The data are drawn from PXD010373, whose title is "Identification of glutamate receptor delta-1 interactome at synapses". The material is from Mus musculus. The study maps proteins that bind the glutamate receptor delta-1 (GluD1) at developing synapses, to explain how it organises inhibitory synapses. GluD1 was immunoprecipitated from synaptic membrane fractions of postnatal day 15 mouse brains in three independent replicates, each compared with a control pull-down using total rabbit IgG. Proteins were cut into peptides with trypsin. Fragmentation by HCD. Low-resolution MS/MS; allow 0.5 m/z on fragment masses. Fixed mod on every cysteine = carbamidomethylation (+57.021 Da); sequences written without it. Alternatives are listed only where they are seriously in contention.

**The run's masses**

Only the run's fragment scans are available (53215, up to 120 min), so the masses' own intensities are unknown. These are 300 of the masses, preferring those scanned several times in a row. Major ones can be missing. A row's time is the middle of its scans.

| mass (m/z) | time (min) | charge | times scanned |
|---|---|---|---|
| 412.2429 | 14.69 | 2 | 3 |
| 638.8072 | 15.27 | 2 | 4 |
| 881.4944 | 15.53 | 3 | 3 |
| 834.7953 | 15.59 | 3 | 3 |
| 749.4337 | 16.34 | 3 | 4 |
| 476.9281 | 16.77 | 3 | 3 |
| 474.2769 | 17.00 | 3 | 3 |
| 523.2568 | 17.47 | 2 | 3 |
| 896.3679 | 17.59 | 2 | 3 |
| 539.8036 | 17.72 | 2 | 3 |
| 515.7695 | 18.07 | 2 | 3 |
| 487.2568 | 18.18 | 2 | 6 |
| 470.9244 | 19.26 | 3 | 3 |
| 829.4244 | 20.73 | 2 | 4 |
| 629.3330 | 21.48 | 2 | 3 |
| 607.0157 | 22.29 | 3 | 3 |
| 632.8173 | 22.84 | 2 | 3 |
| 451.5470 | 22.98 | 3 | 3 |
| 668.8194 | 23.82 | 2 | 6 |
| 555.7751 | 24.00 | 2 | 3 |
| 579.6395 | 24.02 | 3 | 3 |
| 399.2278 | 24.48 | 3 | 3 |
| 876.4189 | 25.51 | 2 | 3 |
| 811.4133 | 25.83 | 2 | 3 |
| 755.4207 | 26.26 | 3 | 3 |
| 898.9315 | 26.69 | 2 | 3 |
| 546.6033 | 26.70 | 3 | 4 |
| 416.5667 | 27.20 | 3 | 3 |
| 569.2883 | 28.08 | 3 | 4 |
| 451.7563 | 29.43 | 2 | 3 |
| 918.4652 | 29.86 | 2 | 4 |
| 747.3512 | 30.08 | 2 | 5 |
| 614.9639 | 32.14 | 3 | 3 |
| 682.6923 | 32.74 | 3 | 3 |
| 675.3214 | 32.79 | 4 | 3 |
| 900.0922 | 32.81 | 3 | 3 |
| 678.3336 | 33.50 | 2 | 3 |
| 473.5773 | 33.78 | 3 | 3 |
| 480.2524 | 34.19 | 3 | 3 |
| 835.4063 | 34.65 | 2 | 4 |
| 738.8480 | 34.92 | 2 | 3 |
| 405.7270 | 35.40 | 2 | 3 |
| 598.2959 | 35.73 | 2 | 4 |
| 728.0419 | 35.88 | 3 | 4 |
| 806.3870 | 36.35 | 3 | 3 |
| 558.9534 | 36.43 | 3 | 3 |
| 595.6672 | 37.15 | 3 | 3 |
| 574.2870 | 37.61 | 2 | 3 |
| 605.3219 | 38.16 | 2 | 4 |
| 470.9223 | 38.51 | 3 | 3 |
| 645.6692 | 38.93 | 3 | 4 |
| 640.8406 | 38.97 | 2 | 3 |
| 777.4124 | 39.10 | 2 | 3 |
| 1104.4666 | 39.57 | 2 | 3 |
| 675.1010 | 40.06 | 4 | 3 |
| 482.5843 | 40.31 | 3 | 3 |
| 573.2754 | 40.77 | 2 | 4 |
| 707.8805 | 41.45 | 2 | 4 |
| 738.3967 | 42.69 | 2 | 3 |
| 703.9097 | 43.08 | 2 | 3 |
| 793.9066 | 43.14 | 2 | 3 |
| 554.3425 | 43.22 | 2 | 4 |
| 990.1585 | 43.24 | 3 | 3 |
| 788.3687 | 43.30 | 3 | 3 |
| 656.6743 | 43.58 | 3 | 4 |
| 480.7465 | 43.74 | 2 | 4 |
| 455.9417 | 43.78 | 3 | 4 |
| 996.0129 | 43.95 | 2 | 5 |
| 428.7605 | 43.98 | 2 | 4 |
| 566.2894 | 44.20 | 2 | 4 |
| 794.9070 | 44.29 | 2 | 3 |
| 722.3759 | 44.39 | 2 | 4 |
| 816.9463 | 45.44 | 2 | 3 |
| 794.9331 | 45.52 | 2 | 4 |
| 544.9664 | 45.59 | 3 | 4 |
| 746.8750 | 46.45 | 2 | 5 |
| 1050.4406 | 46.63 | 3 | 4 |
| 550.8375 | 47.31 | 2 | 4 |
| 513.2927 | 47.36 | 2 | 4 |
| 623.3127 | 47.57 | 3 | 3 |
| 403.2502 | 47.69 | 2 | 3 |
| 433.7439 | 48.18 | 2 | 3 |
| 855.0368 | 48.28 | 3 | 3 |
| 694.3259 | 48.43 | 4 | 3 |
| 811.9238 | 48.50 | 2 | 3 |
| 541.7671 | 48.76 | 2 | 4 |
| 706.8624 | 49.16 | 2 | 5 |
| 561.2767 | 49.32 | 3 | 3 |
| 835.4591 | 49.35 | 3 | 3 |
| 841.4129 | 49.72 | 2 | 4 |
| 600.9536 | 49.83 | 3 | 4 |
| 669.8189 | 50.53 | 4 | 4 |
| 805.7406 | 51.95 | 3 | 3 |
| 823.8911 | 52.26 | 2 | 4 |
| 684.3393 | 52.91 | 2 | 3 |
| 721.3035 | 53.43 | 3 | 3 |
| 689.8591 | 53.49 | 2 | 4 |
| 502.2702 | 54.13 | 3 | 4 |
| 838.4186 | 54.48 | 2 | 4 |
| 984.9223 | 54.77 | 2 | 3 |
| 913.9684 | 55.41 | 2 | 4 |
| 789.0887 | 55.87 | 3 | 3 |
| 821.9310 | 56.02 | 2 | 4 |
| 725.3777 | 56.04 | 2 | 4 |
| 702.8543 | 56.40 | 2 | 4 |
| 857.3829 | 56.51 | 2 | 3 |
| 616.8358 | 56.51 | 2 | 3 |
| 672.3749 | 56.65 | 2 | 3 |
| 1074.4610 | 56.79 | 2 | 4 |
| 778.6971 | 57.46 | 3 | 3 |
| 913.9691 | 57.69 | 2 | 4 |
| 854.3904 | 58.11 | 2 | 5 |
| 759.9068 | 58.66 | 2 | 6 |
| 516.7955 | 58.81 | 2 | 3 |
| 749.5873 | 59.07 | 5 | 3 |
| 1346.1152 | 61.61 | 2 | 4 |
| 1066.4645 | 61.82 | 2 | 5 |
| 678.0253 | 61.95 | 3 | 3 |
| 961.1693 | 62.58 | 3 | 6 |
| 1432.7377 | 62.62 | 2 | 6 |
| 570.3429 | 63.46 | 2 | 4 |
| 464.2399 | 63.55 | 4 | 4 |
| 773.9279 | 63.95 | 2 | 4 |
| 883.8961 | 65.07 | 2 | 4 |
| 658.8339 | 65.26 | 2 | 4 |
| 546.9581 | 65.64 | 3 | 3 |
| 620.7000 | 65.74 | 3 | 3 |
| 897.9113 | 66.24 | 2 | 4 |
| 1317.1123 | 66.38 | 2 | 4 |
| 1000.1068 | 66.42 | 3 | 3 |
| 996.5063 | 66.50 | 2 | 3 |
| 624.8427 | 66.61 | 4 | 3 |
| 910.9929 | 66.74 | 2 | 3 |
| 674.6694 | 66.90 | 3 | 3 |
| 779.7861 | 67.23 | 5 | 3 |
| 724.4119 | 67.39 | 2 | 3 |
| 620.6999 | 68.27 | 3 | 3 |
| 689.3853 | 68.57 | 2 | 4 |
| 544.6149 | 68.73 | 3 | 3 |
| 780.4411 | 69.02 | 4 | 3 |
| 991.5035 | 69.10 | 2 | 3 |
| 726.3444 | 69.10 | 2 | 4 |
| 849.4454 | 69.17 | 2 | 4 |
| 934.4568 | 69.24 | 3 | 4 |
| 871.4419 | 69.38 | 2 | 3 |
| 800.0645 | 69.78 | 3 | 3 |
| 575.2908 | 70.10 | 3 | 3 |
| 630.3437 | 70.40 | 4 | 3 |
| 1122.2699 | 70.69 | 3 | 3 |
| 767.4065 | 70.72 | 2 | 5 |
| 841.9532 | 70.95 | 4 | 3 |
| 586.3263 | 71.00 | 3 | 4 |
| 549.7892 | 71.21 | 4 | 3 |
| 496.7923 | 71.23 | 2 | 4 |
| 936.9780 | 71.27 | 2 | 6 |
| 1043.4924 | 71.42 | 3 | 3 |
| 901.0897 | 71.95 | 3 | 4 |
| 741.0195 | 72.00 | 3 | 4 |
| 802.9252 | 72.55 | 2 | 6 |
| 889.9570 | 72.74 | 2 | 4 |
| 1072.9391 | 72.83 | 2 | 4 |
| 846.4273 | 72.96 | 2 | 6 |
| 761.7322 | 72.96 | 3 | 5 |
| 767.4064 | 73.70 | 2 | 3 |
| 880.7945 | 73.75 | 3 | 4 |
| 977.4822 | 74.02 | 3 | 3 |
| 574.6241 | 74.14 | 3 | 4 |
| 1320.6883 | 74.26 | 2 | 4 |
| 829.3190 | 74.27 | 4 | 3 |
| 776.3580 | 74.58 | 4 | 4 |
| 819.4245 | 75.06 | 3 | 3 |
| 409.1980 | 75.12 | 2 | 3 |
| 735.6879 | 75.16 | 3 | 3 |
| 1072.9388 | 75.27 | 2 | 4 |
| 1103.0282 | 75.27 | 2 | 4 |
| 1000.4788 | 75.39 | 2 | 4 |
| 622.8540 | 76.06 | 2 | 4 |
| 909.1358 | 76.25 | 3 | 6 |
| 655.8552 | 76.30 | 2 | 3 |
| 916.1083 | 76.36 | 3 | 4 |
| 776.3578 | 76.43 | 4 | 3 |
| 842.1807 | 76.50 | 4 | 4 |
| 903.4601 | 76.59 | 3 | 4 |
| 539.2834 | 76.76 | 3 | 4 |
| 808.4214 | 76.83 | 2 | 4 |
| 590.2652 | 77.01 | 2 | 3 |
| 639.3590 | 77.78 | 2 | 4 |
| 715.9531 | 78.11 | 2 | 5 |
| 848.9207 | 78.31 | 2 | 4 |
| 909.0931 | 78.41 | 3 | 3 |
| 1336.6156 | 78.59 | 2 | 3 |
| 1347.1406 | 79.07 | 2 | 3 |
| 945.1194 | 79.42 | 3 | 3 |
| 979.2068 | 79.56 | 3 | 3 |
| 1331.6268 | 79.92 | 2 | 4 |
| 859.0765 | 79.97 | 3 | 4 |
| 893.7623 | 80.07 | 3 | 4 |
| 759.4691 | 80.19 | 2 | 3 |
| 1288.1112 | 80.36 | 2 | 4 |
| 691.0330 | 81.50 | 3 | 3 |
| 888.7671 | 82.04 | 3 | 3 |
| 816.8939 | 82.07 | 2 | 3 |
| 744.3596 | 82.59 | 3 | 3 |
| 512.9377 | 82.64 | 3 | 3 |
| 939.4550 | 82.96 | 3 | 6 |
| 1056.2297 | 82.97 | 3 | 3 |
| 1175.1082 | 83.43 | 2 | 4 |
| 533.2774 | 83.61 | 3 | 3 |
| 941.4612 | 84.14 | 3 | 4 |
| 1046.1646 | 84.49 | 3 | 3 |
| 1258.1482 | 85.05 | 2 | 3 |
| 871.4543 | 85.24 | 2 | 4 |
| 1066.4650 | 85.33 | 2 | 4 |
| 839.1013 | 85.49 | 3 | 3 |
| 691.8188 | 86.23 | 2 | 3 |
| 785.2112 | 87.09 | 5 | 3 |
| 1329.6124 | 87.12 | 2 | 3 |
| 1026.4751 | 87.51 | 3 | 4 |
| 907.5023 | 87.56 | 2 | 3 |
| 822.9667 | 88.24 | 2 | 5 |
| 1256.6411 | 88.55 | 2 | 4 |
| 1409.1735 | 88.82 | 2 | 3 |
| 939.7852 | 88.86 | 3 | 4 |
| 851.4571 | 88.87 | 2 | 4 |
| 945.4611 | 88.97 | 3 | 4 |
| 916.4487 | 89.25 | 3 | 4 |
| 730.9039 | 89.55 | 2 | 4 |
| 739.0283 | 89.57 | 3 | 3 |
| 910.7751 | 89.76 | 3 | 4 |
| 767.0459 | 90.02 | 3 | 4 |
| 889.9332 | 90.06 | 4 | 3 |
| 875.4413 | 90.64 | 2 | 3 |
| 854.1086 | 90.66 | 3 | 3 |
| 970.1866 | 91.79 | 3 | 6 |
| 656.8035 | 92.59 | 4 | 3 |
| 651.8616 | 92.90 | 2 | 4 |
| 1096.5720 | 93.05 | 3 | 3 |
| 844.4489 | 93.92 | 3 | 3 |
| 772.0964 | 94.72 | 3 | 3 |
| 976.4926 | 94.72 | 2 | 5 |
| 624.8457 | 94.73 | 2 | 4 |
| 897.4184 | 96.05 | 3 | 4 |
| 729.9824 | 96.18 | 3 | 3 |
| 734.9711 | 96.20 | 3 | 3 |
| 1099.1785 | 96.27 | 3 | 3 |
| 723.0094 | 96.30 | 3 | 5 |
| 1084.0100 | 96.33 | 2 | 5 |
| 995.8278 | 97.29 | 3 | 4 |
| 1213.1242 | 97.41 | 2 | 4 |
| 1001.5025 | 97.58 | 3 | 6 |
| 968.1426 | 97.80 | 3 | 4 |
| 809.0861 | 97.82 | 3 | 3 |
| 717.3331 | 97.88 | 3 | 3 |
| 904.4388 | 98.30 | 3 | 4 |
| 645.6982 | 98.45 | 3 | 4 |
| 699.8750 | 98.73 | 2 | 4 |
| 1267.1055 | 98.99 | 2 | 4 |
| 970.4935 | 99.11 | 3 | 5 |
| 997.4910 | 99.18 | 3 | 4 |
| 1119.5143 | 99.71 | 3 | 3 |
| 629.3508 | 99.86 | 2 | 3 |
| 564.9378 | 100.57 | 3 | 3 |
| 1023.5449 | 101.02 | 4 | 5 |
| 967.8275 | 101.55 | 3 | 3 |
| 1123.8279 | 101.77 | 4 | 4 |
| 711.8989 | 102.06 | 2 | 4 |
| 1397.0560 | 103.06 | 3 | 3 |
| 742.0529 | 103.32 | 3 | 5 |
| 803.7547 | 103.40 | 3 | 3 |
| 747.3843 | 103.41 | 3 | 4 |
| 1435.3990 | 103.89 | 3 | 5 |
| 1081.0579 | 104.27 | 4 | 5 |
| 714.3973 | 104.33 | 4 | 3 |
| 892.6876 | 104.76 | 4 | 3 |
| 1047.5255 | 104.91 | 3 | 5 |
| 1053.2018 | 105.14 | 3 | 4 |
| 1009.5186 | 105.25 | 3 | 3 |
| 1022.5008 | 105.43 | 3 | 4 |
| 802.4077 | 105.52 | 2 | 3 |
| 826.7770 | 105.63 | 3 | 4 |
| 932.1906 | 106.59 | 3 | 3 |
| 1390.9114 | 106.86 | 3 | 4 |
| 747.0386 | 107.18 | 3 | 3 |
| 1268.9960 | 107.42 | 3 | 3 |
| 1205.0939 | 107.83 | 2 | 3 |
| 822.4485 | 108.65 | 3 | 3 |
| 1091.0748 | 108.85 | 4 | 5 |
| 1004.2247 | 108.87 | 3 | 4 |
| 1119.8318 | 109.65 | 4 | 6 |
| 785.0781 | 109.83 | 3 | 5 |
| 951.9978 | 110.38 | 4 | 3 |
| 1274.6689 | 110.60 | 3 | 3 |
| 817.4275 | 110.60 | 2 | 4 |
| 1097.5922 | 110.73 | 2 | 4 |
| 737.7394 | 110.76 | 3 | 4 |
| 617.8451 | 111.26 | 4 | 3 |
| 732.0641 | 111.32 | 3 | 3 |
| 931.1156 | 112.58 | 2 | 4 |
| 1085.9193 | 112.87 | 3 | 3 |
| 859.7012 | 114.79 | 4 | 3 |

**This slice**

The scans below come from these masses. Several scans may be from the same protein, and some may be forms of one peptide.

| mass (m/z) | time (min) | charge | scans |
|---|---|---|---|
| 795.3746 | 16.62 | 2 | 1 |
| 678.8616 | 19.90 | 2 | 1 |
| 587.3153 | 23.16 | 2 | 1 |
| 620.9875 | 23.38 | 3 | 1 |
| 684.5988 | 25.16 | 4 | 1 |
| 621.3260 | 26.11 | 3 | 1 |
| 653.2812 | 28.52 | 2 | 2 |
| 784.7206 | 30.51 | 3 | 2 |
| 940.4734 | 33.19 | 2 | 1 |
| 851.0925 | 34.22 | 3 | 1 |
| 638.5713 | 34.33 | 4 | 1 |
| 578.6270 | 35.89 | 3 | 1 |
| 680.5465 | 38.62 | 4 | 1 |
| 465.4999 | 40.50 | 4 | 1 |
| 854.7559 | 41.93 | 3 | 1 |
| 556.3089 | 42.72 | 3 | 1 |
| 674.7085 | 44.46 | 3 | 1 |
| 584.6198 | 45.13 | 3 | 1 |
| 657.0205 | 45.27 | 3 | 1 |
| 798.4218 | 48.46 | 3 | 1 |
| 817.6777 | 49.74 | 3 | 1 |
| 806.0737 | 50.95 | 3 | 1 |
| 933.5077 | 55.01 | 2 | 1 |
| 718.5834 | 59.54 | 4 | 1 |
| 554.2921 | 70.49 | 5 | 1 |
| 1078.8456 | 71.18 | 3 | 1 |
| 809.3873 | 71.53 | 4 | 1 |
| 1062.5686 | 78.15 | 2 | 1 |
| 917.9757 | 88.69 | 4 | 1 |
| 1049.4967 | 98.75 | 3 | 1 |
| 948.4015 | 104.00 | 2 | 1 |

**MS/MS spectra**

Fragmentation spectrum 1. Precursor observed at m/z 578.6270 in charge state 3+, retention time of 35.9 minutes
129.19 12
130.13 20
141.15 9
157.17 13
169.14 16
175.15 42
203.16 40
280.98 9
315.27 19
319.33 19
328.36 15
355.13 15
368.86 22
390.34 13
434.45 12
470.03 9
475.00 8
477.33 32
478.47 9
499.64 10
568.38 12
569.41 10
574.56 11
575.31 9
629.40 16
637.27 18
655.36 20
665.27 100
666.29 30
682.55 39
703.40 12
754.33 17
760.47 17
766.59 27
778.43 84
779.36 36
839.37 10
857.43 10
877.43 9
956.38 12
Ions assigned: 175.15 y1 +R, 390.34 y3 +TN, 477.33 y4 +S, 665.27 y6 +ST, 778.43 y7 +L, 877.43 y8 +V, 682.55 y13^2, 766.59 y15^2 +PA, 203.16 b2 +TT, 857.43 b9, 956.38 b10 +V, 629.40 b13^2 +LST, 157.17 y1-H2O, 760.47 y7-H2O, 478.47 y4 13C, 666.29 y6 13C, 779.36 y7 13C
Hits:
1) TTPAPSTNSVLSTSTNR [99%]
Protein: Serine/threonine-protein kinase MARK2 (Mark2, Q05512)

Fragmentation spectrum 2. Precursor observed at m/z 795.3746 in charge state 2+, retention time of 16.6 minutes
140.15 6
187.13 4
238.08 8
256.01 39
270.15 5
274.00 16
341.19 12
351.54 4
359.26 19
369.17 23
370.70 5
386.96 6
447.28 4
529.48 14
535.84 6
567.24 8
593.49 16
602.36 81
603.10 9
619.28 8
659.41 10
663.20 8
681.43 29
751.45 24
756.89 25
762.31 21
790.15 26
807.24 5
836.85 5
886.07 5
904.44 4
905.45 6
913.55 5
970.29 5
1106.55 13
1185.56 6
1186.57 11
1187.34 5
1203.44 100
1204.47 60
Ions assigned: 904.44 y9, 1106.55 y11 +SD, 1203.44 y12 +P, 602.36 y12^2, 187.13 b2 +VS, 274.00 b3 +S, 386.96 b4 +L, 1185.56 y12-H2O, 256.01 b3-H2O, 369.17 b4-H2O, 359.26 a4, 1204.47 y12 13C
Hits:
1) VSSLPSDSSSGTNHSK [90%]
Protein: Cyclin-dependent kinase-like 5 (Cdkl5, Q3UTQ8)

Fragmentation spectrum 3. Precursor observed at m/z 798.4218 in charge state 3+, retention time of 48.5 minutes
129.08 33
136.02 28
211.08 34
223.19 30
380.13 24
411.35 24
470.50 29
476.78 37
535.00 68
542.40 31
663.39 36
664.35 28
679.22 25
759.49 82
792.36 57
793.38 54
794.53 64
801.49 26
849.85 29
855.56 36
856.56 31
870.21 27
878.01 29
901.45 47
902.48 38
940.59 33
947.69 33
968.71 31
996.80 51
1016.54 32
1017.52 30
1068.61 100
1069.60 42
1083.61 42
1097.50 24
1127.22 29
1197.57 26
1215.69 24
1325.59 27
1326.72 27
Ions assigned: -
Hits: no confident match

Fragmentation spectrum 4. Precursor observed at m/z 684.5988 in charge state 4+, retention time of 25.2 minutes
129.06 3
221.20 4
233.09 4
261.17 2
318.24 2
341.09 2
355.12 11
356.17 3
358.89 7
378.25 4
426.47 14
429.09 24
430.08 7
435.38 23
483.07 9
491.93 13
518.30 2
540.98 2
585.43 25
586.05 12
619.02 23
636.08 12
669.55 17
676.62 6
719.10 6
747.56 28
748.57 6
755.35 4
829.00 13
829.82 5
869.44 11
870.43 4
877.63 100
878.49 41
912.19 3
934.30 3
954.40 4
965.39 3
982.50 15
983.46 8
Ions assigned: 619.02 y12^2, 669.55 y13^2 +T, 719.10 y14^2 +V, 747.56 y15^2 +G, 829.00 y16^2 +Y, 877.63 y17^2 +P, 934.30 y18^2 +L, 755.35 b6, 378.25 b6^2, 869.44 b7 +N, 435.38 b7^2, 982.50 b8 +L, 491.93 b8^2, 965.39 b8-NH3, 585.43 y17^3 or y5-H2O, 870.43 b7 13C, 983.46 b8 13C
Hits:
1) QVRDQQNLPYGVTPASPSGHSQGRR [90%]
Protein: Serine/threonine-protein kinase MARK2 (Mark2, Q05512)

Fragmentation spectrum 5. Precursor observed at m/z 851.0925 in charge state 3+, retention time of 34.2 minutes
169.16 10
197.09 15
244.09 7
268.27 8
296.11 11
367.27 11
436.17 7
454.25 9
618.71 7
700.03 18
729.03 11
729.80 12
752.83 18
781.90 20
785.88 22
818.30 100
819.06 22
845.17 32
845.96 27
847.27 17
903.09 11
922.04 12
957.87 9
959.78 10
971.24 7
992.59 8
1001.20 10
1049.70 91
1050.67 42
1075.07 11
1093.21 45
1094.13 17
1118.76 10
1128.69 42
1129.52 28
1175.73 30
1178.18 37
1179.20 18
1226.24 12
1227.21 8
Ions assigned: 922.04 y17^2, 957.87 y18^2 +A, 1049.70 y20^2 +PS, 700.03 y20^3, 1093.21 y21^2 +S, 729.03 y21^3, 1128.69 y22^2 +A, 752.83 y22^3, 1178.18 y23^2 +V, 785.88 y23^3, 818.30 y24^3 +P, 197.09 b2 +VP, 296.11 b3 +V, 367.27 b4 +A, 454.25 b5 +S, 959.78 b20^2, 436.17 b5-H2O, 169.16 a2, 268.27 a3, 1001.20 y19^2 or b21-H2O^2, 845.17 precursor-H2O^3
Hits:
1) VPVASPSAHNISSSSGAPDRTNFPR [90%]
Protein: Serine/threonine-protein kinase MARK2 (Mark2, Q05512)

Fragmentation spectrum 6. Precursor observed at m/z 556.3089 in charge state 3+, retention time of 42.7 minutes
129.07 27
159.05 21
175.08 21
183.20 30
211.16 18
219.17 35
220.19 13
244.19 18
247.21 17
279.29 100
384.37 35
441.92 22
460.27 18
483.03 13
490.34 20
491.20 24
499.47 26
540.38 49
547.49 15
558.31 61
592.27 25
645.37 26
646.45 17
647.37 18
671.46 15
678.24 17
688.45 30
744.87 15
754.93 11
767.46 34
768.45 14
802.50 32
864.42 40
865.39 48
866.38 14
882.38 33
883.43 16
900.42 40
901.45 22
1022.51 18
Ions assigned: 175.08 y1 +R, 460.27 y4 +GLD, 279.29 y5^2 +P, 767.46 y7 +PL, 384.37 y7^2, 1022.51 y10 +PAS, 754.93 y15^2, 159.05 b2 +AS, 645.37 b7, 900.42 b10 +PAS, 499.47 b11^2 +P, 441.92 b10-H2O^2, 490.34 b11-H2O^2, 768.45 y7 13C, 901.45 b10 13C
Hits:
1) ASSTAKVPASPLPGLDR [90%]
Protein: Serine/threonine-protein kinase MARK2 (Mark2, Q05512)

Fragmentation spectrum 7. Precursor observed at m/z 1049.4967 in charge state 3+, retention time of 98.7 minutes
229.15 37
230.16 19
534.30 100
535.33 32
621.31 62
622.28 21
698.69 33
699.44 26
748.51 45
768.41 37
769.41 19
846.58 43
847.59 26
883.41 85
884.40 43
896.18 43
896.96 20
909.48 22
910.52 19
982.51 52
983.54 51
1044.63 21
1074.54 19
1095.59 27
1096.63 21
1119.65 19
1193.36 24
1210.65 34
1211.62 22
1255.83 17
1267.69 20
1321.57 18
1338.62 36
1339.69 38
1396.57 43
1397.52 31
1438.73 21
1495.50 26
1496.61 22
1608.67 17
Ions assigned: 534.30 y4, 621.31 y5 +S, 768.41 y6 +F, 883.41 y7 +D, 982.51 y8 +V, 1095.59 y9 +L, 1210.65 y10 +D, 1338.62 y11 +Q, 1119.65 y19^2, 909.48 b8, 1267.69 b11 +NDE, 1396.57 b12 +E, 698.69 b12^2, 1495.50 b13 +V, 748.51 b13^2, 1608.67 b14 +L, 1321.57 y11-NH3, 846.58 b15-H2O^2, 535.33 y4 13C, 622.28 y5 13C, 769.41 y6 13C, 884.40 y7 13C, 1096.63 y9 13C, 1211.62 y10 13C, 1397.52 b12 13C, 1496.61 b13 13C
Hits:
1) HALEEEAENDEEVLTVQDLVDFSPVYR [99%]
Protein: Exocyst complex component 6 (Exoc6, Q8R313)

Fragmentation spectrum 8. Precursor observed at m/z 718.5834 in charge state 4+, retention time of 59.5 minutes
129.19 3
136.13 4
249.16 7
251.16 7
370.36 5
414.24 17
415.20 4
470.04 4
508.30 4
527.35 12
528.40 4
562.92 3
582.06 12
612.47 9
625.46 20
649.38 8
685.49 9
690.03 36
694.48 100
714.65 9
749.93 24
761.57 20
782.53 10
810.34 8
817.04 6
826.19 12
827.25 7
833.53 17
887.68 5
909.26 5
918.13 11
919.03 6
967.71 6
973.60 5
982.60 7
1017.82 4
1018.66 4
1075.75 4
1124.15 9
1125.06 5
Ions assigned: 582.06 y9^2, 761.57 y12^2 +DED, 826.19 y13^2 +E, 414.24 b3 +IYH, 527.35 b4 +L, 370.36 b6^2 +PD, 810.34 b7 +A, 909.26 b22^3, 129.19 y1-H2O, 817.04 y13-H2O^2, 918.13 y15-H3PO4^2, 982.60 y16-H3PO4^2, 1075.75 y18-H3PO4^2, 1124.15 y19-H3PO4^2, 249.16 a2, 612.47 y5-H2O or y15-H3PO4^3, 749.93 y19-H3PO4^3 or y18^3, 782.53 y19^3 or a7, 694.48 precursor-H3PO4^4, 136.13 imm. Y, 415.20 b3 13C, 528.40 b4 13C
Hits:
1) IYHLPDAES(ph)DEDEDFKEQTRLLK [90%]
Protein: Septin-2 (Septin2, P42208)

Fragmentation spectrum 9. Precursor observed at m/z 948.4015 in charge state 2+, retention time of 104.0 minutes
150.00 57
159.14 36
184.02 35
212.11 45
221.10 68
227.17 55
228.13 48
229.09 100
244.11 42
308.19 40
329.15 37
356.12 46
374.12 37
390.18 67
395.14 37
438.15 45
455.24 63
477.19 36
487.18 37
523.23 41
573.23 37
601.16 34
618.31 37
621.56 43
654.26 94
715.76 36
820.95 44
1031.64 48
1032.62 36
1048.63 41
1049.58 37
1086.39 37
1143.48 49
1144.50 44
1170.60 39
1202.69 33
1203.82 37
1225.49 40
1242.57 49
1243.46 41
Ions assigned: 150.00 y1 +M, 221.10 y2 +A, 395.14 y4 +SS, 523.23 y6 +GA, 654.26 y7 +M, 229.09 b2 +NN, 455.24 b4 +PE, 618.31 b5 +Y, 1086.39 b9, 1143.48 b10 +G, 1242.57 b11 +V, 212.11 b2-NH3, 438.15 b4-NH3, 308.19 y3 or b3-H2O, 1144.50 b10 13C, 1243.46 b11 13C
Hits:
1) NNPEYSSFFGVMGASSAM [99%]
Protein: V-type proton ATPase 16 kDa proteolipid subunit c (Atp6v0c, P63082)

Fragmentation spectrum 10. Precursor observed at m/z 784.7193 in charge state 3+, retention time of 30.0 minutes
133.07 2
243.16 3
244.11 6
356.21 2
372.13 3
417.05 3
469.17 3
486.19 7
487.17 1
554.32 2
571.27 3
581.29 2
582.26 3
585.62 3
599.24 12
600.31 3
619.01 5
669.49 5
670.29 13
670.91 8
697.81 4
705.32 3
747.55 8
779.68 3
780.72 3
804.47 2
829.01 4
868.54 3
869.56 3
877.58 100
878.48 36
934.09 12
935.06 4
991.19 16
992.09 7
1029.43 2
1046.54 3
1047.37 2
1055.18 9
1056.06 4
Relative to scan 4, the neutral mass is about 383.23 Da lighter. The peaks in common include scan 4's y12^2, y13^2, y15^2, y16^2, y17^2 and y18^2. Shifted by that mass: that scan's b6 to 372.13 (b3 here), b7 to 486.19 (b4 here), b8 to 599.24 (b5 here).
Ions assigned: 619.01 y12^2, 669.49 y13^2 +T, 747.55 y15^2 +GV, 829.01 y16^2 +Y, 877.58 y17^2 +P, 934.09 y18^2 +L, 991.19 y19^2 +N, 1055.18 y20^2 +Q, 244.11 b2 +DQ, 372.13 b3 +Q, 486.19 b4 +N, 599.24 b5 +L, 868.54 y17-H2O^2, 469.17 b4-NH3, 582.26 b5-NH3, 571.27 a5, 487.17 b4 13C, 600.31 b5 13C
Hits:
1) DQQNLPYGVTPASPSGHSQGRR [90%]
Protein: Serine/threonine-protein kinase MARK2 (Mark2, Q05512)

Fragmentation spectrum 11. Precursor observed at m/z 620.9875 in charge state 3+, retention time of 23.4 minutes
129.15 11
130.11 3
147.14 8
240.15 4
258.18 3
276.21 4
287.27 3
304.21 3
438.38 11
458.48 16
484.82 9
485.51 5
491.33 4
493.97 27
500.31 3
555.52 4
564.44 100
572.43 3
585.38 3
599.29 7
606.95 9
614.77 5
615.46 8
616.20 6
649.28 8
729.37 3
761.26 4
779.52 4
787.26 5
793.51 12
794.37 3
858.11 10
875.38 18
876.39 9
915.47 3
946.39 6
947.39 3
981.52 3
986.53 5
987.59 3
Ions assigned: 147.14 y1 +K, 649.28 y5, 875.38 y7 +PE, 438.38 y7^2, 946.39 y8 +A, 779.52 y13^2, 304.21 b2 +FR, 787.26 b6, 915.47 b7 +K, 458.48 b7^2, 986.53 b8 +A, 493.97 b8^2, 606.95 b10^2 +PE, 793.51 b13^2 +PFE, 858.11 b14^2 +E, 129.15 y1-H2O, 258.18 y2-H2O, 761.26 y6-NH3, 484.82 b8-H2O^2, 876.39 y7 13C, 947.39 y8 13C, 987.59 b8 13C
Hits:
1) FRPEKEKAPEPFEEK [99%]
Protein: Large ribosomal subunit protein uL2m (Mrpl2, Q9D773)

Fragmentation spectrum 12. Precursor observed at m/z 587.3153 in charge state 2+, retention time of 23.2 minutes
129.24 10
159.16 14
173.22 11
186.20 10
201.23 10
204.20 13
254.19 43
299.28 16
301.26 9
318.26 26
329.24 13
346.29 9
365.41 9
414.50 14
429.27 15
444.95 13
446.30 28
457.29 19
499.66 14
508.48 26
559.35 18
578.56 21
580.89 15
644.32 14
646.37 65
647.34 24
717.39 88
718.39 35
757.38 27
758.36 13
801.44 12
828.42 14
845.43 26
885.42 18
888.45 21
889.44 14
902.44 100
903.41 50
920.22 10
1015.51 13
Ions assigned: 204.20 y2 +GK, 318.26 y3 +N, 446.30 y4 +Q, 559.35 y5 +I, 646.37 y6 +S, 717.39 y7 +A, 845.43 y8 +Q, 902.44 y9 +G, 1015.51 y10 +L, 508.48 y10^2, 159.16 b2 +AS, 329.24 b4 +LG, 457.29 b5 +Q, 186.20 y2-H2O, 828.42 y8-NH3, 254.19 b3-H2O, 301.26 a4, 429.27 a5 or y4-NH3, 578.56 precursor-H2O^2, 647.34 y6 13C, 718.39 y7 13C, 903.41 y9 13C
Hits:
1) ASLGQASIQNGK [99%]
Protein: Serine/threonine-protein kinase MARK2 (Mark2, Q05512)

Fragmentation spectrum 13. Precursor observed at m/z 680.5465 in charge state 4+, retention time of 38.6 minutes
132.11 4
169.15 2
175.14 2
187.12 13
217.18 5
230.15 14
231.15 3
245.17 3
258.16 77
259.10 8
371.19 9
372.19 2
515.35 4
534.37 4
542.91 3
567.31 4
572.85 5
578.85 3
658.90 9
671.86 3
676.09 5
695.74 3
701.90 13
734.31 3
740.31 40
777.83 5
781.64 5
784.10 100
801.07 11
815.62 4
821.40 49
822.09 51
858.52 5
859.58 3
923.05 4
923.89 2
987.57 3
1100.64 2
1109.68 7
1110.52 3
Ions assigned: 175.14 y1 +R, 515.35 y4 +PSR, 578.85 y11^2, 801.07 y15^2, 534.37 y15^3, 858.52 y16^2 +D, 572.85 y16^3, 923.05 y17^2 +E, 987.57 y18^2 +E, 658.90 y18^3, 701.90 y19^3 +E, 1109.68 y20^2 +D, 740.31 y20^3, 784.10 y21^3 +M, 821.40 y22^3 +I, 258.16 b2 +AW, 371.19 b3 +I, 230.15 a2, 372.19 b3 13C
Hits:
1) AWIMDEEEDGEEEGAGGRQDPSRR [90%]
Protein: Potassium/sodium hyperpolarization-activated cyclic nucleotide-gated channel 4 (Hcn4, O70507)

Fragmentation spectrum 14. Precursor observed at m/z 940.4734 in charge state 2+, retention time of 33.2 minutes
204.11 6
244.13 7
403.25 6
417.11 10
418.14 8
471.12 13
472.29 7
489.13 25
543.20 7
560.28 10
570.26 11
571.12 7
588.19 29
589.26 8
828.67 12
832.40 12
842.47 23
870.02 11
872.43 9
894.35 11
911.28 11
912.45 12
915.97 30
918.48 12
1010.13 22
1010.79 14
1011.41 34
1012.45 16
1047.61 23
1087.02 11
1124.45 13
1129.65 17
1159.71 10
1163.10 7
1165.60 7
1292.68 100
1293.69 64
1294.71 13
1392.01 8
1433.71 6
Ions assigned: 1011.41 y9, 1124.45 y10 +I, 1292.68 y12 +PA, 418.14 b4, 489.13 b5 +A, 588.19 b6 +V, 471.12 b5-H2O, 570.26 b6-H2O, 560.28 a6, 589.26 b6 13C, 1012.45 y9 13C, 1293.69 y12 13C
Hits:
1) SSDQAVPAIPTSNSYSKK [90%]
Protein: Serine/threonine-protein kinase MARK2 (Mark2, Q05512)

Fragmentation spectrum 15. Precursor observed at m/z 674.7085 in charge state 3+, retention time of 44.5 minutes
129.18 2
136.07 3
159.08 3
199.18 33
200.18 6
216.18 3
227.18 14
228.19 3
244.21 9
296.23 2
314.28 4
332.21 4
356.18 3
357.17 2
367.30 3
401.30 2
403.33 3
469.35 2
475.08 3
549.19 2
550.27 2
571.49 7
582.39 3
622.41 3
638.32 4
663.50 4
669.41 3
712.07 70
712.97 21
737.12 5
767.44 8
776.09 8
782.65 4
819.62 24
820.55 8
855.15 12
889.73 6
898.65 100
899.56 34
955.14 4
Ions assigned: 401.30 y7^2, 571.49 y10^2 +PQD, 663.50 y12^2 +AL, 712.07 y13^2 +P, 776.09 y14^2 +Q, 819.62 y15^2 +S, 855.15 y16^2 +A, 898.65 y17^2 +S, 955.14 y18^2 +I, 227.18 b2 +LI, 296.23 b3-H2O, 367.30 b4-H2O, 582.39 b6-H2O, 199.18 a2
Hits:
1) LISASQPALPQDGAQTLRR [99%]
Protein: Potassium/sodium hyperpolarization-activated cyclic nucleotide-gated channel 4 (Hcn4, O70507)

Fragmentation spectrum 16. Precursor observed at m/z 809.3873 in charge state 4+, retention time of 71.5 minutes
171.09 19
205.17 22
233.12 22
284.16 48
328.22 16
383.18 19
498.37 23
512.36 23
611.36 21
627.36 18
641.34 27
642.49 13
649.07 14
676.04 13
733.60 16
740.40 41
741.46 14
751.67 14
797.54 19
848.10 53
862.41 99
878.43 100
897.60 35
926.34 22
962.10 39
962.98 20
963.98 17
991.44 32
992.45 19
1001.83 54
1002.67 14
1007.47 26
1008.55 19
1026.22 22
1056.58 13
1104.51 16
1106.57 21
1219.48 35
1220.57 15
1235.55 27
Ions assigned: 676.04 y10^2, 733.60 y11^2 +D, 848.10 y13^2 +TQ, 897.60 y14^2 +V, 962.10 y15^2 +E, 1026.22 y16^2 +Q, 926.34 y22^3, 1001.83 y24^3 +LI, 233.12 b2 +TM, 328.22 b3-H2O, 205.17 a2
Hits:
1) TMLITHMQDLQEVTQDLHYENFRSER [90%]
Protein: Septin-2 (Septin2, P42208)

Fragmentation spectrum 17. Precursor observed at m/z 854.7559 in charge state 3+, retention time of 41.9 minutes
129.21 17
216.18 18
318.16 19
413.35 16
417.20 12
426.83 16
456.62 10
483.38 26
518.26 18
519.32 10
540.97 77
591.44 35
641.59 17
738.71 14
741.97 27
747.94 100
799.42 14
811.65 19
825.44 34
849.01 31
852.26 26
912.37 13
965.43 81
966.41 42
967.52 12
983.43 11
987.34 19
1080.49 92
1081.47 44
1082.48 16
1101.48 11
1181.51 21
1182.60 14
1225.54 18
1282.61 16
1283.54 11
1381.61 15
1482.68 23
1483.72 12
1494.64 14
Ions assigned: 825.44 y8, 413.35 y8^2, 912.37 y9 +S, 456.62 y9^2, 983.43 y10 +A, 1080.49 y11 +P, 540.97 y11^2, 1181.51 y12 +T, 591.44 y12^2, 799.42 y16^2, 852.26 b7, 426.83 b7^2, 965.43 b8 +L, 483.38 b8^2, 1225.54 b10 +PY, 1282.61 b11 +G, 1381.61 b12 +V, 1482.68 b13 +T, 741.97 b13^2 or y15-H2O^2, 849.01 precursor-H2O^3, 966.41 b8 13C, 1081.47 y11 13C, 1182.60 y12 13C, 1283.54 b11 13C, 1483.72 b13 13C
Hits:
1) (pyro)-QVRDQQNLPYGVTPASPSGHSQGR [90%]
Protein: Serine/threonine-protein kinase MARK2 (Mark2, Q05512)

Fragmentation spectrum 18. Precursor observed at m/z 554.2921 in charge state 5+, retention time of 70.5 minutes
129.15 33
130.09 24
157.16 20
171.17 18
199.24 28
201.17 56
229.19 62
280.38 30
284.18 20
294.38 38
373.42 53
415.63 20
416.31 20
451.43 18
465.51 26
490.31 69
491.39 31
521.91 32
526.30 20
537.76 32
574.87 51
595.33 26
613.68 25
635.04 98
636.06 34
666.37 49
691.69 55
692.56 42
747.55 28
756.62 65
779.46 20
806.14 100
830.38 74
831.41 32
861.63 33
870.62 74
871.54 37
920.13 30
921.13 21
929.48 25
Ions assigned: 416.31 y3 +KLR, 521.91 y8^2, 635.04 y10^2 +PE, 691.69 y11^2 +N, 756.62 y12^2 +E, 806.14 y13^2 +V, 537.76 y13^3, 870.62 y14^2 +E, 920.13 y15^2 +V, 613.68 y15^3, 490.31 b4, 294.38 b5^2 +P, 830.38 b7 +WG, 415.63 b7^2, 929.48 b8 +V, 465.51 b8^2, 157.16 y1-H2O, 831.41 b7 13C
Hits:
1) GRLYPWGVVEVENPEHNDFLKLR [99%]
Protein: Septin-2 (Septin2, P42208)

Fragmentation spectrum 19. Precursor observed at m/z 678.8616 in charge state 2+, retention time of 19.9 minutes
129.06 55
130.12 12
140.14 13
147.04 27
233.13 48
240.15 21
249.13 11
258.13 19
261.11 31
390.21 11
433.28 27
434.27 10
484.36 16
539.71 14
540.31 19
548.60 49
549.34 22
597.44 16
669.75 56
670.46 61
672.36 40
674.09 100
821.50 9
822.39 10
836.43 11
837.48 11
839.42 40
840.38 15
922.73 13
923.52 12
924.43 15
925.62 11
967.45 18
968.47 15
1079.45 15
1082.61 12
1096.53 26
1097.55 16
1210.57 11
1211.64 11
Ions assigned: 147.04 y1 +K, 433.28 y4 +SAQ, 839.42 y7 +YKD, 967.45 y8 +K, 484.36 y8^2, 1096.53 y9 +E, 548.60 y9^2, 261.11 b2 +FL, 390.21 b3 +E, 924.43 b7, 1082.61 b9 +SA, 1210.57 b10 +Q, 129.06 y1-H2O, 258.13 y2-NH3, 822.39 y7-NH3, 1079.45 y9-NH3, 539.71 y9-H2O^2, 233.13 a2, 669.75 precursor-H2O^2, 434.27 y4 13C, 840.38 y7 13C, 925.62 b7 13C, 1097.55 y9 13C
Hits:
1) FLEKYKDSAQK [99%]
Protein: Sodium/potassium-transporting ATPase subunit beta-1 (Atp1b1, P14094)

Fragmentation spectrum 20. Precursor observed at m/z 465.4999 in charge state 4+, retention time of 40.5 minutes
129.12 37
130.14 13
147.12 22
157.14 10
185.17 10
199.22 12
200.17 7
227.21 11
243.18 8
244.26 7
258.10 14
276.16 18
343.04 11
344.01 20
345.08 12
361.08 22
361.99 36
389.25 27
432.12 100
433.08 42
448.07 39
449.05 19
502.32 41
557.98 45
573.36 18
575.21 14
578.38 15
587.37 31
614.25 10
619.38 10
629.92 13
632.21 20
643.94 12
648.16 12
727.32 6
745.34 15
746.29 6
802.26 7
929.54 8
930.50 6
Ions assigned: 147.12 y1 +K, 276.16 y2 +E, 389.25 y3 +L, 502.32 y4 +I, 573.36 y5 +A, 344.01 y6^2 +L, 929.54 y8 +EN, 557.98 y10^2 +GK, 575.21 b5, 632.21 b6 +G, 745.34 b7 +I, 802.26 b8 +G, 930.50 b9 +K, 587.37 b11^2 +EN, 643.94 b12^2 +L, 129.12 y1-H2O, 258.10 y2-H2O, 578.38 b11-H2O^2, 614.25 b6-H2O or y11^2, 746.29 b7 13C
Hits:
1) KSEDDGIGKENLAILEK [99%]
Protein: Ubiquitin-conjugating enzyme E2 Q1 (Ube2q1, Q7TSS2)

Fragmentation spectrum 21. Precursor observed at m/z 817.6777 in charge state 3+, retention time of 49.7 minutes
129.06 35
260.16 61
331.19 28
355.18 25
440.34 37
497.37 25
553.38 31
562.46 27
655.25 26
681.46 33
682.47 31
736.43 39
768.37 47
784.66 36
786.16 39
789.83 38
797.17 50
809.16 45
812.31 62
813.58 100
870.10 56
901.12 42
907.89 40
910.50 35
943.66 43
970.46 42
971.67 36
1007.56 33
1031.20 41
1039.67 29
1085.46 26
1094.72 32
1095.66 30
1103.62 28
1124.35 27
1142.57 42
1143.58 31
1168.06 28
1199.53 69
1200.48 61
Ions assigned: 440.34 y4, 553.38 y5 +L, 681.46 y7 +GA, 768.37 y8 +S, 970.46 y10 +SD, 1085.46 y11 +D, 1142.57 y12 +G, 1199.53 y13 +G, 260.16 b2 +MQ, 331.19 b3 +A, 497.37 b8^2, 1124.35 b9 +M, 784.66 b14^2, 655.25 b11^2 or y14-H2O^2, 1143.58 y12 13C, 1200.48 y13 13C
Hits:
1) MQAQM(ox)QMQMQGGDSDSGALGQHV [40%]
2) MQAQMQM(ox)QMQGGDSDSGALGQHV [40%]
3) MQAQMQMQM(ox)QGGDSDSGALGQHV [15%]
The site of the modification is ambiguous.
Protein: Septin-2 (Septin2, P42208)

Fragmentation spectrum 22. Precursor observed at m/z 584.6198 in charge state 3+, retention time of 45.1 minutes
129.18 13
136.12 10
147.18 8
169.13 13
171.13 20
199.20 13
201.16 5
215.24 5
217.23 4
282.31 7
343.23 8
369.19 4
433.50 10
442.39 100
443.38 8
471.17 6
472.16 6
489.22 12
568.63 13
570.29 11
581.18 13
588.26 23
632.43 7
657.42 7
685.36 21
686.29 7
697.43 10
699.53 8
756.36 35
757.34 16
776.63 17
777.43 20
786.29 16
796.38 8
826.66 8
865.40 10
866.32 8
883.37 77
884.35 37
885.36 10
Relative to scan 14, this peptide measures about 128.09 Da lighter. The peaks in common include that scan's b5 and b6. Moved by the same mass: scan 14's y9 to 883.37 (y8 here).
Ions assigned: 147.18 y1 +K, 199.20 y3^2 +YS, 786.29 y7, 883.37 y8 +P, 442.39 y8^2, 632.43 y12^2, 489.22 b5, 588.26 b6 +V, 756.36 b8 +PA, 129.18 y1-H2O, 217.23 y2-NH3, 581.18 y5-NH3, 865.40 y8-H2O, 471.17 b5-H2O, 472.16 b5-NH3, 570.29 b6-H2O, 657.42 a7, 685.36 y6 or b7, 136.12 imm. Y, 757.34 b8 13C, 884.35 y8 13C
Hits:
1) SSDQAVPAIPTSNSYSK [99%]
Protein: Serine/threonine-protein kinase MARK2 (Mark2, Q05512)

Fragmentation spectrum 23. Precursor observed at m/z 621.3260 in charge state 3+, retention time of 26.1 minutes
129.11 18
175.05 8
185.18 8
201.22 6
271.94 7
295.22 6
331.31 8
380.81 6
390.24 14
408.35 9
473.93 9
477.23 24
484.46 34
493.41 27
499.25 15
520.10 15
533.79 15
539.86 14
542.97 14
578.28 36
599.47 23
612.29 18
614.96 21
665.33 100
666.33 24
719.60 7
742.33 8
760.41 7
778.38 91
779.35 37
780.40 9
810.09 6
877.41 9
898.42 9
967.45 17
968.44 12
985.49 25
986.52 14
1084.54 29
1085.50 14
Relative to scan 1, the neutral mass is about 128.10 Da heavier. Shared peaks include scan 1's y1, y3, y4, y6, y7 and y8. Shifted by that mass: that scan's b2 to 331.31 (b3 here), b9 to 985.49 (b10 here), b10 to 1084.54 (b11 here).
Ions assigned: 175.05 y1 +R, 390.24 y3 +TN, 477.23 y4 +S, 578.28 y5 +T, 665.33 y6 +S, 778.38 y7 +L, 877.41 y8 +V, 539.86 y10^2 +NS, 331.31 b3 +KTT, 499.25 b5 +PA, 898.42 b9, 985.49 b10 +S, 493.41 b10^2, 1084.54 b11 +V, 542.97 b11^2, 599.47 b12^2 +L, 760.41 y7-H2O, 473.93 y9-H2O^2, 967.45 b10-H2O, 484.46 b10-H2O^2, 533.79 b11-H2O^2, 779.35 y7 13C, 968.44 b10-H2O 13C, 986.52 b10 13C, 1085.50 b11 13C
Hits:
1) KTTPAPSTNSVLSTSTNR [99%]
Protein: Serine/threonine-protein kinase MARK2 (Mark2, Q05512)

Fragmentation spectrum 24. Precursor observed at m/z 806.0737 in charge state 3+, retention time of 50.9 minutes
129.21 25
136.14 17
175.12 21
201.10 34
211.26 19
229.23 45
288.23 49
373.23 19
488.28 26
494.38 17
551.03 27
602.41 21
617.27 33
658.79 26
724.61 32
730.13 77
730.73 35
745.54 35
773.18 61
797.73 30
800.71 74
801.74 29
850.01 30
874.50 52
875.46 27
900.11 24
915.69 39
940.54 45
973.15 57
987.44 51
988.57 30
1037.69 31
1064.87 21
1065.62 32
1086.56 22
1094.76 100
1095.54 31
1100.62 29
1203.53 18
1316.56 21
Ions assigned: 175.12 y1 +R, 288.23 y2 +L, 488.28 y4 +AE, 617.27 y5 +E, 745.54 y6 +K, 373.23 y6^2, 874.50 y7 +E, 987.44 y8 +L, 494.38 y8^2, 1100.62 y9 +L, 551.03 y9^2, 850.01 y14^2, 915.69 y15^2 +M, 973.15 y16^2 +D, 1037.69 y17^2 +E, 1094.76 y18^2 +N, 730.13 y18^3, 773.18 y19^3 +E, 229.23 b2 +VE, 1203.53 b10, 602.41 b10^2, 1316.56 b11 +I, 658.79 b11^2, 1064.87 b18^2, 211.26 b2-H2O, 201.10 a2, 875.46 y7 13C, 988.57 y8 13C
Hits:
1) VENEDMNKDQILLEKEAELR [99%]
Protein: Septin-2 (Septin2, P42208)

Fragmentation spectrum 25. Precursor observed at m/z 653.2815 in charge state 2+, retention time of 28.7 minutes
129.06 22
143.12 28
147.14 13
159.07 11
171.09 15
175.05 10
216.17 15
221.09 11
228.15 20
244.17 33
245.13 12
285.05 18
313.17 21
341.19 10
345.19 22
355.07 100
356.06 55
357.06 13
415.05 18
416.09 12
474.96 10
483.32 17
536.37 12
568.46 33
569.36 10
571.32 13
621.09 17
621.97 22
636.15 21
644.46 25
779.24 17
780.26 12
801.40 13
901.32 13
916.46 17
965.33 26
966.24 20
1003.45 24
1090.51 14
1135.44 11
Ions assigned: -
Hits: unassigned

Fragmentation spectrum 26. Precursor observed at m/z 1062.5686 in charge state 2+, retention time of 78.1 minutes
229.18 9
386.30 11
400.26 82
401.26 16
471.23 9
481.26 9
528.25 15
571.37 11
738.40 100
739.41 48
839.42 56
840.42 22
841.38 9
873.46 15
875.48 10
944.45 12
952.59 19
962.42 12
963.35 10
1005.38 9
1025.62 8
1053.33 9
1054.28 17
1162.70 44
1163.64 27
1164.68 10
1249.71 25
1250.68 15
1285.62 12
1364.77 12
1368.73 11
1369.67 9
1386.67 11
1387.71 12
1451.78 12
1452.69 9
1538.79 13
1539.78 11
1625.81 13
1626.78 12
Ions assigned: 400.26 y4, 528.25 y5 +Q, 738.40 y7 +PL, 839.42 y8 +T, 952.59 y9 +L, 1162.70 y11 +PL, 1249.71 y12 +S, 1364.77 y13 +D, 1451.78 y14 +S, 1538.79 y15 +S, 1625.81 y16 +S, 386.30 b5, 875.48 b10, 962.42 b11 +S, 1285.62 b14 +PLL, 1386.67 b15 +T, 229.18 y2-NH3, 481.26 b6-H2O, 944.45 b11-H2O, 1368.73 b15-H2O, 471.23 a6, 401.26 y4 13C, 739.41 y7 13C, 840.42 y8 13C, 1163.64 y11 13C, 1250.68 y12 13C, 1369.67 b15-H2O 13C, 1452.69 y14 13C, 1539.78 y15 13C, 1626.78 y16 13C
Hits:
1) ALGGSLSSSDSPLLTPLQPGAR [99%]
Protein: Potassium/sodium hyperpolarization-activated cyclic nucleotide-gated channel 4 (Hcn4, O70507)

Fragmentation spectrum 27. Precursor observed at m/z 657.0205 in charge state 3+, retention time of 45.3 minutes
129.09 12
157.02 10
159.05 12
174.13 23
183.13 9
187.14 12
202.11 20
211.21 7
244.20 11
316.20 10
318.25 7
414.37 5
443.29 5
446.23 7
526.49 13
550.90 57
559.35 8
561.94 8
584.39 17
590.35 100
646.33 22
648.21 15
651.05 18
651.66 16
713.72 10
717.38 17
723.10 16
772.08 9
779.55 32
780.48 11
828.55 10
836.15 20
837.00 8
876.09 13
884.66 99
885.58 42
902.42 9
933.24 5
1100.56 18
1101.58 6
Against scan 12, the neutral mass is about 795.42 Da heavier. Shared peaks include that scan's y3, y4, y5, y6, y7 and y9.
Ions assigned: 318.25 y3 +NGK, 446.23 y4 +Q, 559.35 y5 +I, 646.33 y6 +S, 717.38 y7 +A, 902.42 y9 +GQ, 723.10 y14^2, 779.55 y15^2 +L, 836.15 y16^2 +L, 884.66 y17^2 +P, 590.35 y17^3, 202.11 b2 +NS, 129.09 y1-H2O, 187.14 y2-NH3, 828.55 y8-NH3, 414.37 y8-H2O^2, 174.13 a2, 651.05 precursor-H2O^3
Hits:
1) NSPLLDRASLGQASIQNGK [99%]
Protein: Serine/threonine-protein kinase MARK2 (Mark2, Q05512)

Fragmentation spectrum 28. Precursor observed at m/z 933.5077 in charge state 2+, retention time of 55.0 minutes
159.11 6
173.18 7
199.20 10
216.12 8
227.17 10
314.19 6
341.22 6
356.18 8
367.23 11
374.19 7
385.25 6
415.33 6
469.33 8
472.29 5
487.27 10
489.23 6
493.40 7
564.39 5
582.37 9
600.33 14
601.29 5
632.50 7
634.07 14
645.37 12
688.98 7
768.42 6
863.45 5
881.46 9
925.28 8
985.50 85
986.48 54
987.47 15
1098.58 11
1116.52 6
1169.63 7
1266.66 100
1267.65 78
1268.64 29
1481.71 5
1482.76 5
Relative to scan 15, this peptide measures about 156.10 Da lighter. Shared peaks include scan 15's b2. Shifted by that mass, divided by the ion's charge: scan 15's y10^2 to 493.40 (y9^2 here), y13^2 to 634.07 (y12^2 here).
Ions assigned: 645.37 y6, 985.50 y9 +PQD, 493.40 y9^2, 1098.58 y10 +L, 1169.63 y11 +A, 1266.66 y12 +P, 634.07 y12^2, 1481.71 y14 +SQ, 227.17 b2 +LI, 314.19 b3 +S, 385.25 b4 +A, 472.29 b5 +S, 600.33 b6 +Q, 768.42 b8 +PA, 881.46 b9 +L, 688.98 y13-H2O^2, 367.23 b4-H2O, 582.37 b6-H2O, 863.45 b9-H2O, 199.20 a2, 601.29 b6 13C, 986.48 y9 13C, 1267.65 y12 13C, 1482.76 y14 13C
Hits:
1) LISASQPALPQDGAQTLR [99%]
Protein: Potassium/sodium hyperpolarization-activated cyclic nucleotide-gated channel 4 (Hcn4, O70507)

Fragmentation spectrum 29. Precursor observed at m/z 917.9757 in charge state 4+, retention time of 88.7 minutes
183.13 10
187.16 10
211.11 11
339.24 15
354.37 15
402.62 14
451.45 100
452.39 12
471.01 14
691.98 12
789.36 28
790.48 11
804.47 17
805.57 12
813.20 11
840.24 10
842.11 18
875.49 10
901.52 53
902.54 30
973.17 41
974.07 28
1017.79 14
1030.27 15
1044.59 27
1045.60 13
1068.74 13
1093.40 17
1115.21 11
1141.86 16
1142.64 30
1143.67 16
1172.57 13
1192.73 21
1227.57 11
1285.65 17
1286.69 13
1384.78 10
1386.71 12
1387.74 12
Compared with scan 26, this peptide measures about 1544.75 Da heavier. The peaks in common include that scan's b10, b14 and b15.
Ions assigned: 354.37 y7^2, 804.47 y8 +P, 901.52 y9 +P, 451.45 y9^2, 973.17 y19^2, 691.98 y20^3 +Q, 1192.73 y23^2 +TPL, 875.49 b10, 1172.57 b13 +SPL, 1285.65 b14 +L, 1386.71 b15 +T, 1384.78 b28^2, 1044.59 y21-H3PO4^2 or b22-H2O^2, 1093.40 y21^2 or y22-H3PO4^2, 902.54 y9 13C, 1286.69 b14 13C, 1387.74 b15 13C
Hits:
1) ALGGSLSSSDSPLLTPLQPGARS(ph)PQAAQPPPPLPGAR [75%]
Protein: Potassium/sodium hyperpolarization-activated cyclic nucleotide-gated channel 4 (Hcn4, O70507), if the peptide is right

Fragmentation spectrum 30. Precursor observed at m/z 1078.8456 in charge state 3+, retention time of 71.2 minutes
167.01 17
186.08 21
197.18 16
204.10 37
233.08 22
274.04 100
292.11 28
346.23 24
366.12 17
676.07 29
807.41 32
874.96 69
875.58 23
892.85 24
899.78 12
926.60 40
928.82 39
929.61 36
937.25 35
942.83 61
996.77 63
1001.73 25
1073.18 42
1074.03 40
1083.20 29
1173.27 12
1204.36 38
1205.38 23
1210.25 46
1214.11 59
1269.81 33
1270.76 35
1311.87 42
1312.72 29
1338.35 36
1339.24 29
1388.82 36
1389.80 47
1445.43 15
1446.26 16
The same neutral mass as scan 16, at another charge and at about the same time. The peaks in common include scan 16's b2, y10^2 and y24^3.
Ions assigned: 937.25 y7, 676.07 y10^2 +LHY, 1204.36 y19^2, 1269.81 y20^2 +M, 1338.35 y21^2 +H, 892.85 y21^3, 1388.82 y22^2 +T, 1445.43 y23^2 +I, 1001.73 y24^3 +L, 233.08 b2 +TM, 346.23 b3 +L, 942.83 b16^2, 1214.11 b20^2, 1073.18 precursor-H2O^3
Hits:
1) TMLITHMQDLQEVTQDLHYENFRSER [90%]
Protein: Septin-2 (Septin2, P42208)

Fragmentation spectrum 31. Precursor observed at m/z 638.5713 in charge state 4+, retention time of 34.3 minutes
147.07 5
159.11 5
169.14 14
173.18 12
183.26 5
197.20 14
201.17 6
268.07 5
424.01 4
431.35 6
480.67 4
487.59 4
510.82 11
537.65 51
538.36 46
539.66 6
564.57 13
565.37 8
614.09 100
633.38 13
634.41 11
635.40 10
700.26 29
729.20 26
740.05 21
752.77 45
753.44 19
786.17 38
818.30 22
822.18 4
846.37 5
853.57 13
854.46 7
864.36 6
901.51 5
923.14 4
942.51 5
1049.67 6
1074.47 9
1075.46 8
The same neutral mass as scan 5, at another charge and at about the same time. The peaks in common include scan 5's b2, y20^2, y20^3, y21^3, y22^3, y23^3 and y24^3.
Ions assigned: 853.57 y16^2, 1049.67 y20^2, 700.26 y20^3, 729.20 y21^3 +S, 752.77 y22^3 +A, 786.17 y23^3 +V, 818.30 y24^3 +P, 197.20 b2 +VP, 846.37 b9, 424.01 b9^2, 480.67 b10^2 +N, 942.51 b10-H2O, 169.14 a2, 268.07 a3, 537.65 b11^2 or y9^2, 740.05 y14^2 or b16^2
Hits:
1) VPVASPSAHNISSSSGAPDRTNFPR [90%]
Protein: Serine/threonine-protein kinase MARK2 (Mark2, Q05512)

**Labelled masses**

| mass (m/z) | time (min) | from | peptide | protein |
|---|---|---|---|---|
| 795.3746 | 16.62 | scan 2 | VSSLPSDSSSGTNHSK | Cdkl5 |
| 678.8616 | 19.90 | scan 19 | FLEKYKDSAQK | Atp1b1 |
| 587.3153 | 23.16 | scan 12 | ASLGQASIQNGK | Mark2 |
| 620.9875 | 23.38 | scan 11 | FRPEKEKAPEPFEEK | Mrpl2 |
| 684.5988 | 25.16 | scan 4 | QVRDQQNLPYGVTPASPSGHSQGRR | Mark2 |
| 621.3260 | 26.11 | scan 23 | KTTPAPSTNSVLSTSTNR | Mark2 |
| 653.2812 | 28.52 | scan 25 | unassigned | - |
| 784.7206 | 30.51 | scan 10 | DQQNLPYGVTPASPSGHSQGRR | Mark2 |
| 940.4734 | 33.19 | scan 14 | SSDQAVPAIPTSNSYSKK | Mark2 |
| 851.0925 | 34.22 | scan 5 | VPVASPSAHNISSSSGAPDRTNFPR | Mark2 |
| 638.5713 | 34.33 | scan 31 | VPVASPSAHNISSSSGAPDRTNFPR | Mark2 |
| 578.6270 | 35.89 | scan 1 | TTPAPSTNSVLSTSTNR | Mark2 |
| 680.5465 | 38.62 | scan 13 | AWIMDEEEDGEEEGAGGRQDPSRR | Hcn4 |
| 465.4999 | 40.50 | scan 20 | KSEDDGIGKENLAILEK | Ube2q1 |
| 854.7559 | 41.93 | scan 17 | (pyro)-QVRDQQNLPYGVTPASPSGHSQGR | Mark2 |
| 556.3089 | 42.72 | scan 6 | ASSTAKVPASPLPGLDR | Mark2 |
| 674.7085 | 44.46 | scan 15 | LISASQPALPQDGAQTLRR | Hcn4 |
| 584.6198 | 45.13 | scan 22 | SSDQAVPAIPTSNSYSK | Mark2 |
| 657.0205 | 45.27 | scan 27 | NSPLLDRASLGQASIQNGK | Mark2 |
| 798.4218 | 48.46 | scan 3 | unassigned | - |
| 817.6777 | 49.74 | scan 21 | MQAQM(ox)QMQMQGGDSDSGALGQHV (site uncertain) | Septin2 |
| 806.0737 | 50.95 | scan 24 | VENEDMNKDQILLEKEAELR | Septin2 |
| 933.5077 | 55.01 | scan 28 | LISASQPALPQDGAQTLR | Hcn4 |
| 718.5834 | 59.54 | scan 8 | IYHLPDAES(ph)DEDEDFKEQTRLLK | Septin2 |
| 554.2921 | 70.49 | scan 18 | GRLYPWGVVEVENPEHNDFLKLR | Septin2 |
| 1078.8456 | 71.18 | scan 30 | TMLITHMQDLQEVTQDLHYENFRSER | Septin2 |
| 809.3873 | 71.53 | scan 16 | TMLITHMQDLQEVTQDLHYENFRSER | Septin2 |
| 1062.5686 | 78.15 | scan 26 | ALGGSLSSSDSPLLTPLQPGAR | Hcn4 |
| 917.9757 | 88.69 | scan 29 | ALGGSLSSSDSPLLTPLQPGARS(ph)PQAAQPPPPLPGAR (uncertain) | Hcn4, if the peptide is right |
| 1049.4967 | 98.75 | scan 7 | HALEEEAENDEEVLTVQDLVDFSPVYR | Exoc6 |
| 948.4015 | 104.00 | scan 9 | NNPEYSSFFGVMGASSAM | Atp6v0c |

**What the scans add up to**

- Scans 1, 4, 5, 6, 10, 12, 14, 17, 22, 23, 27 and 31: 11 peptides of Serine/threonine-protein kinase MARK2 (Mark2, Q05512). These scans cover residues 408-425, 444-460, 462-479, 482-500, 562-586 and 601-625 of its 776 residues.
- Scans 8, 16, 18, 21, 24 and 30: 5 peptides of Septin-2 (Septin2, P42208). These scans cover residues 210-232, 255-303, 311-330 and 339-361 of its 361 residues.
- Scans 13, 15, 26 and 28: 4 peptides of Potassium/sodium hyperpolarization-activated cyclic nucleotide-gated channel 4 (Hcn4, O70507). These scans cover residues 23-46, 914-935 and 1085-1103 of its 1201 residues. Scan 29 may belong here too.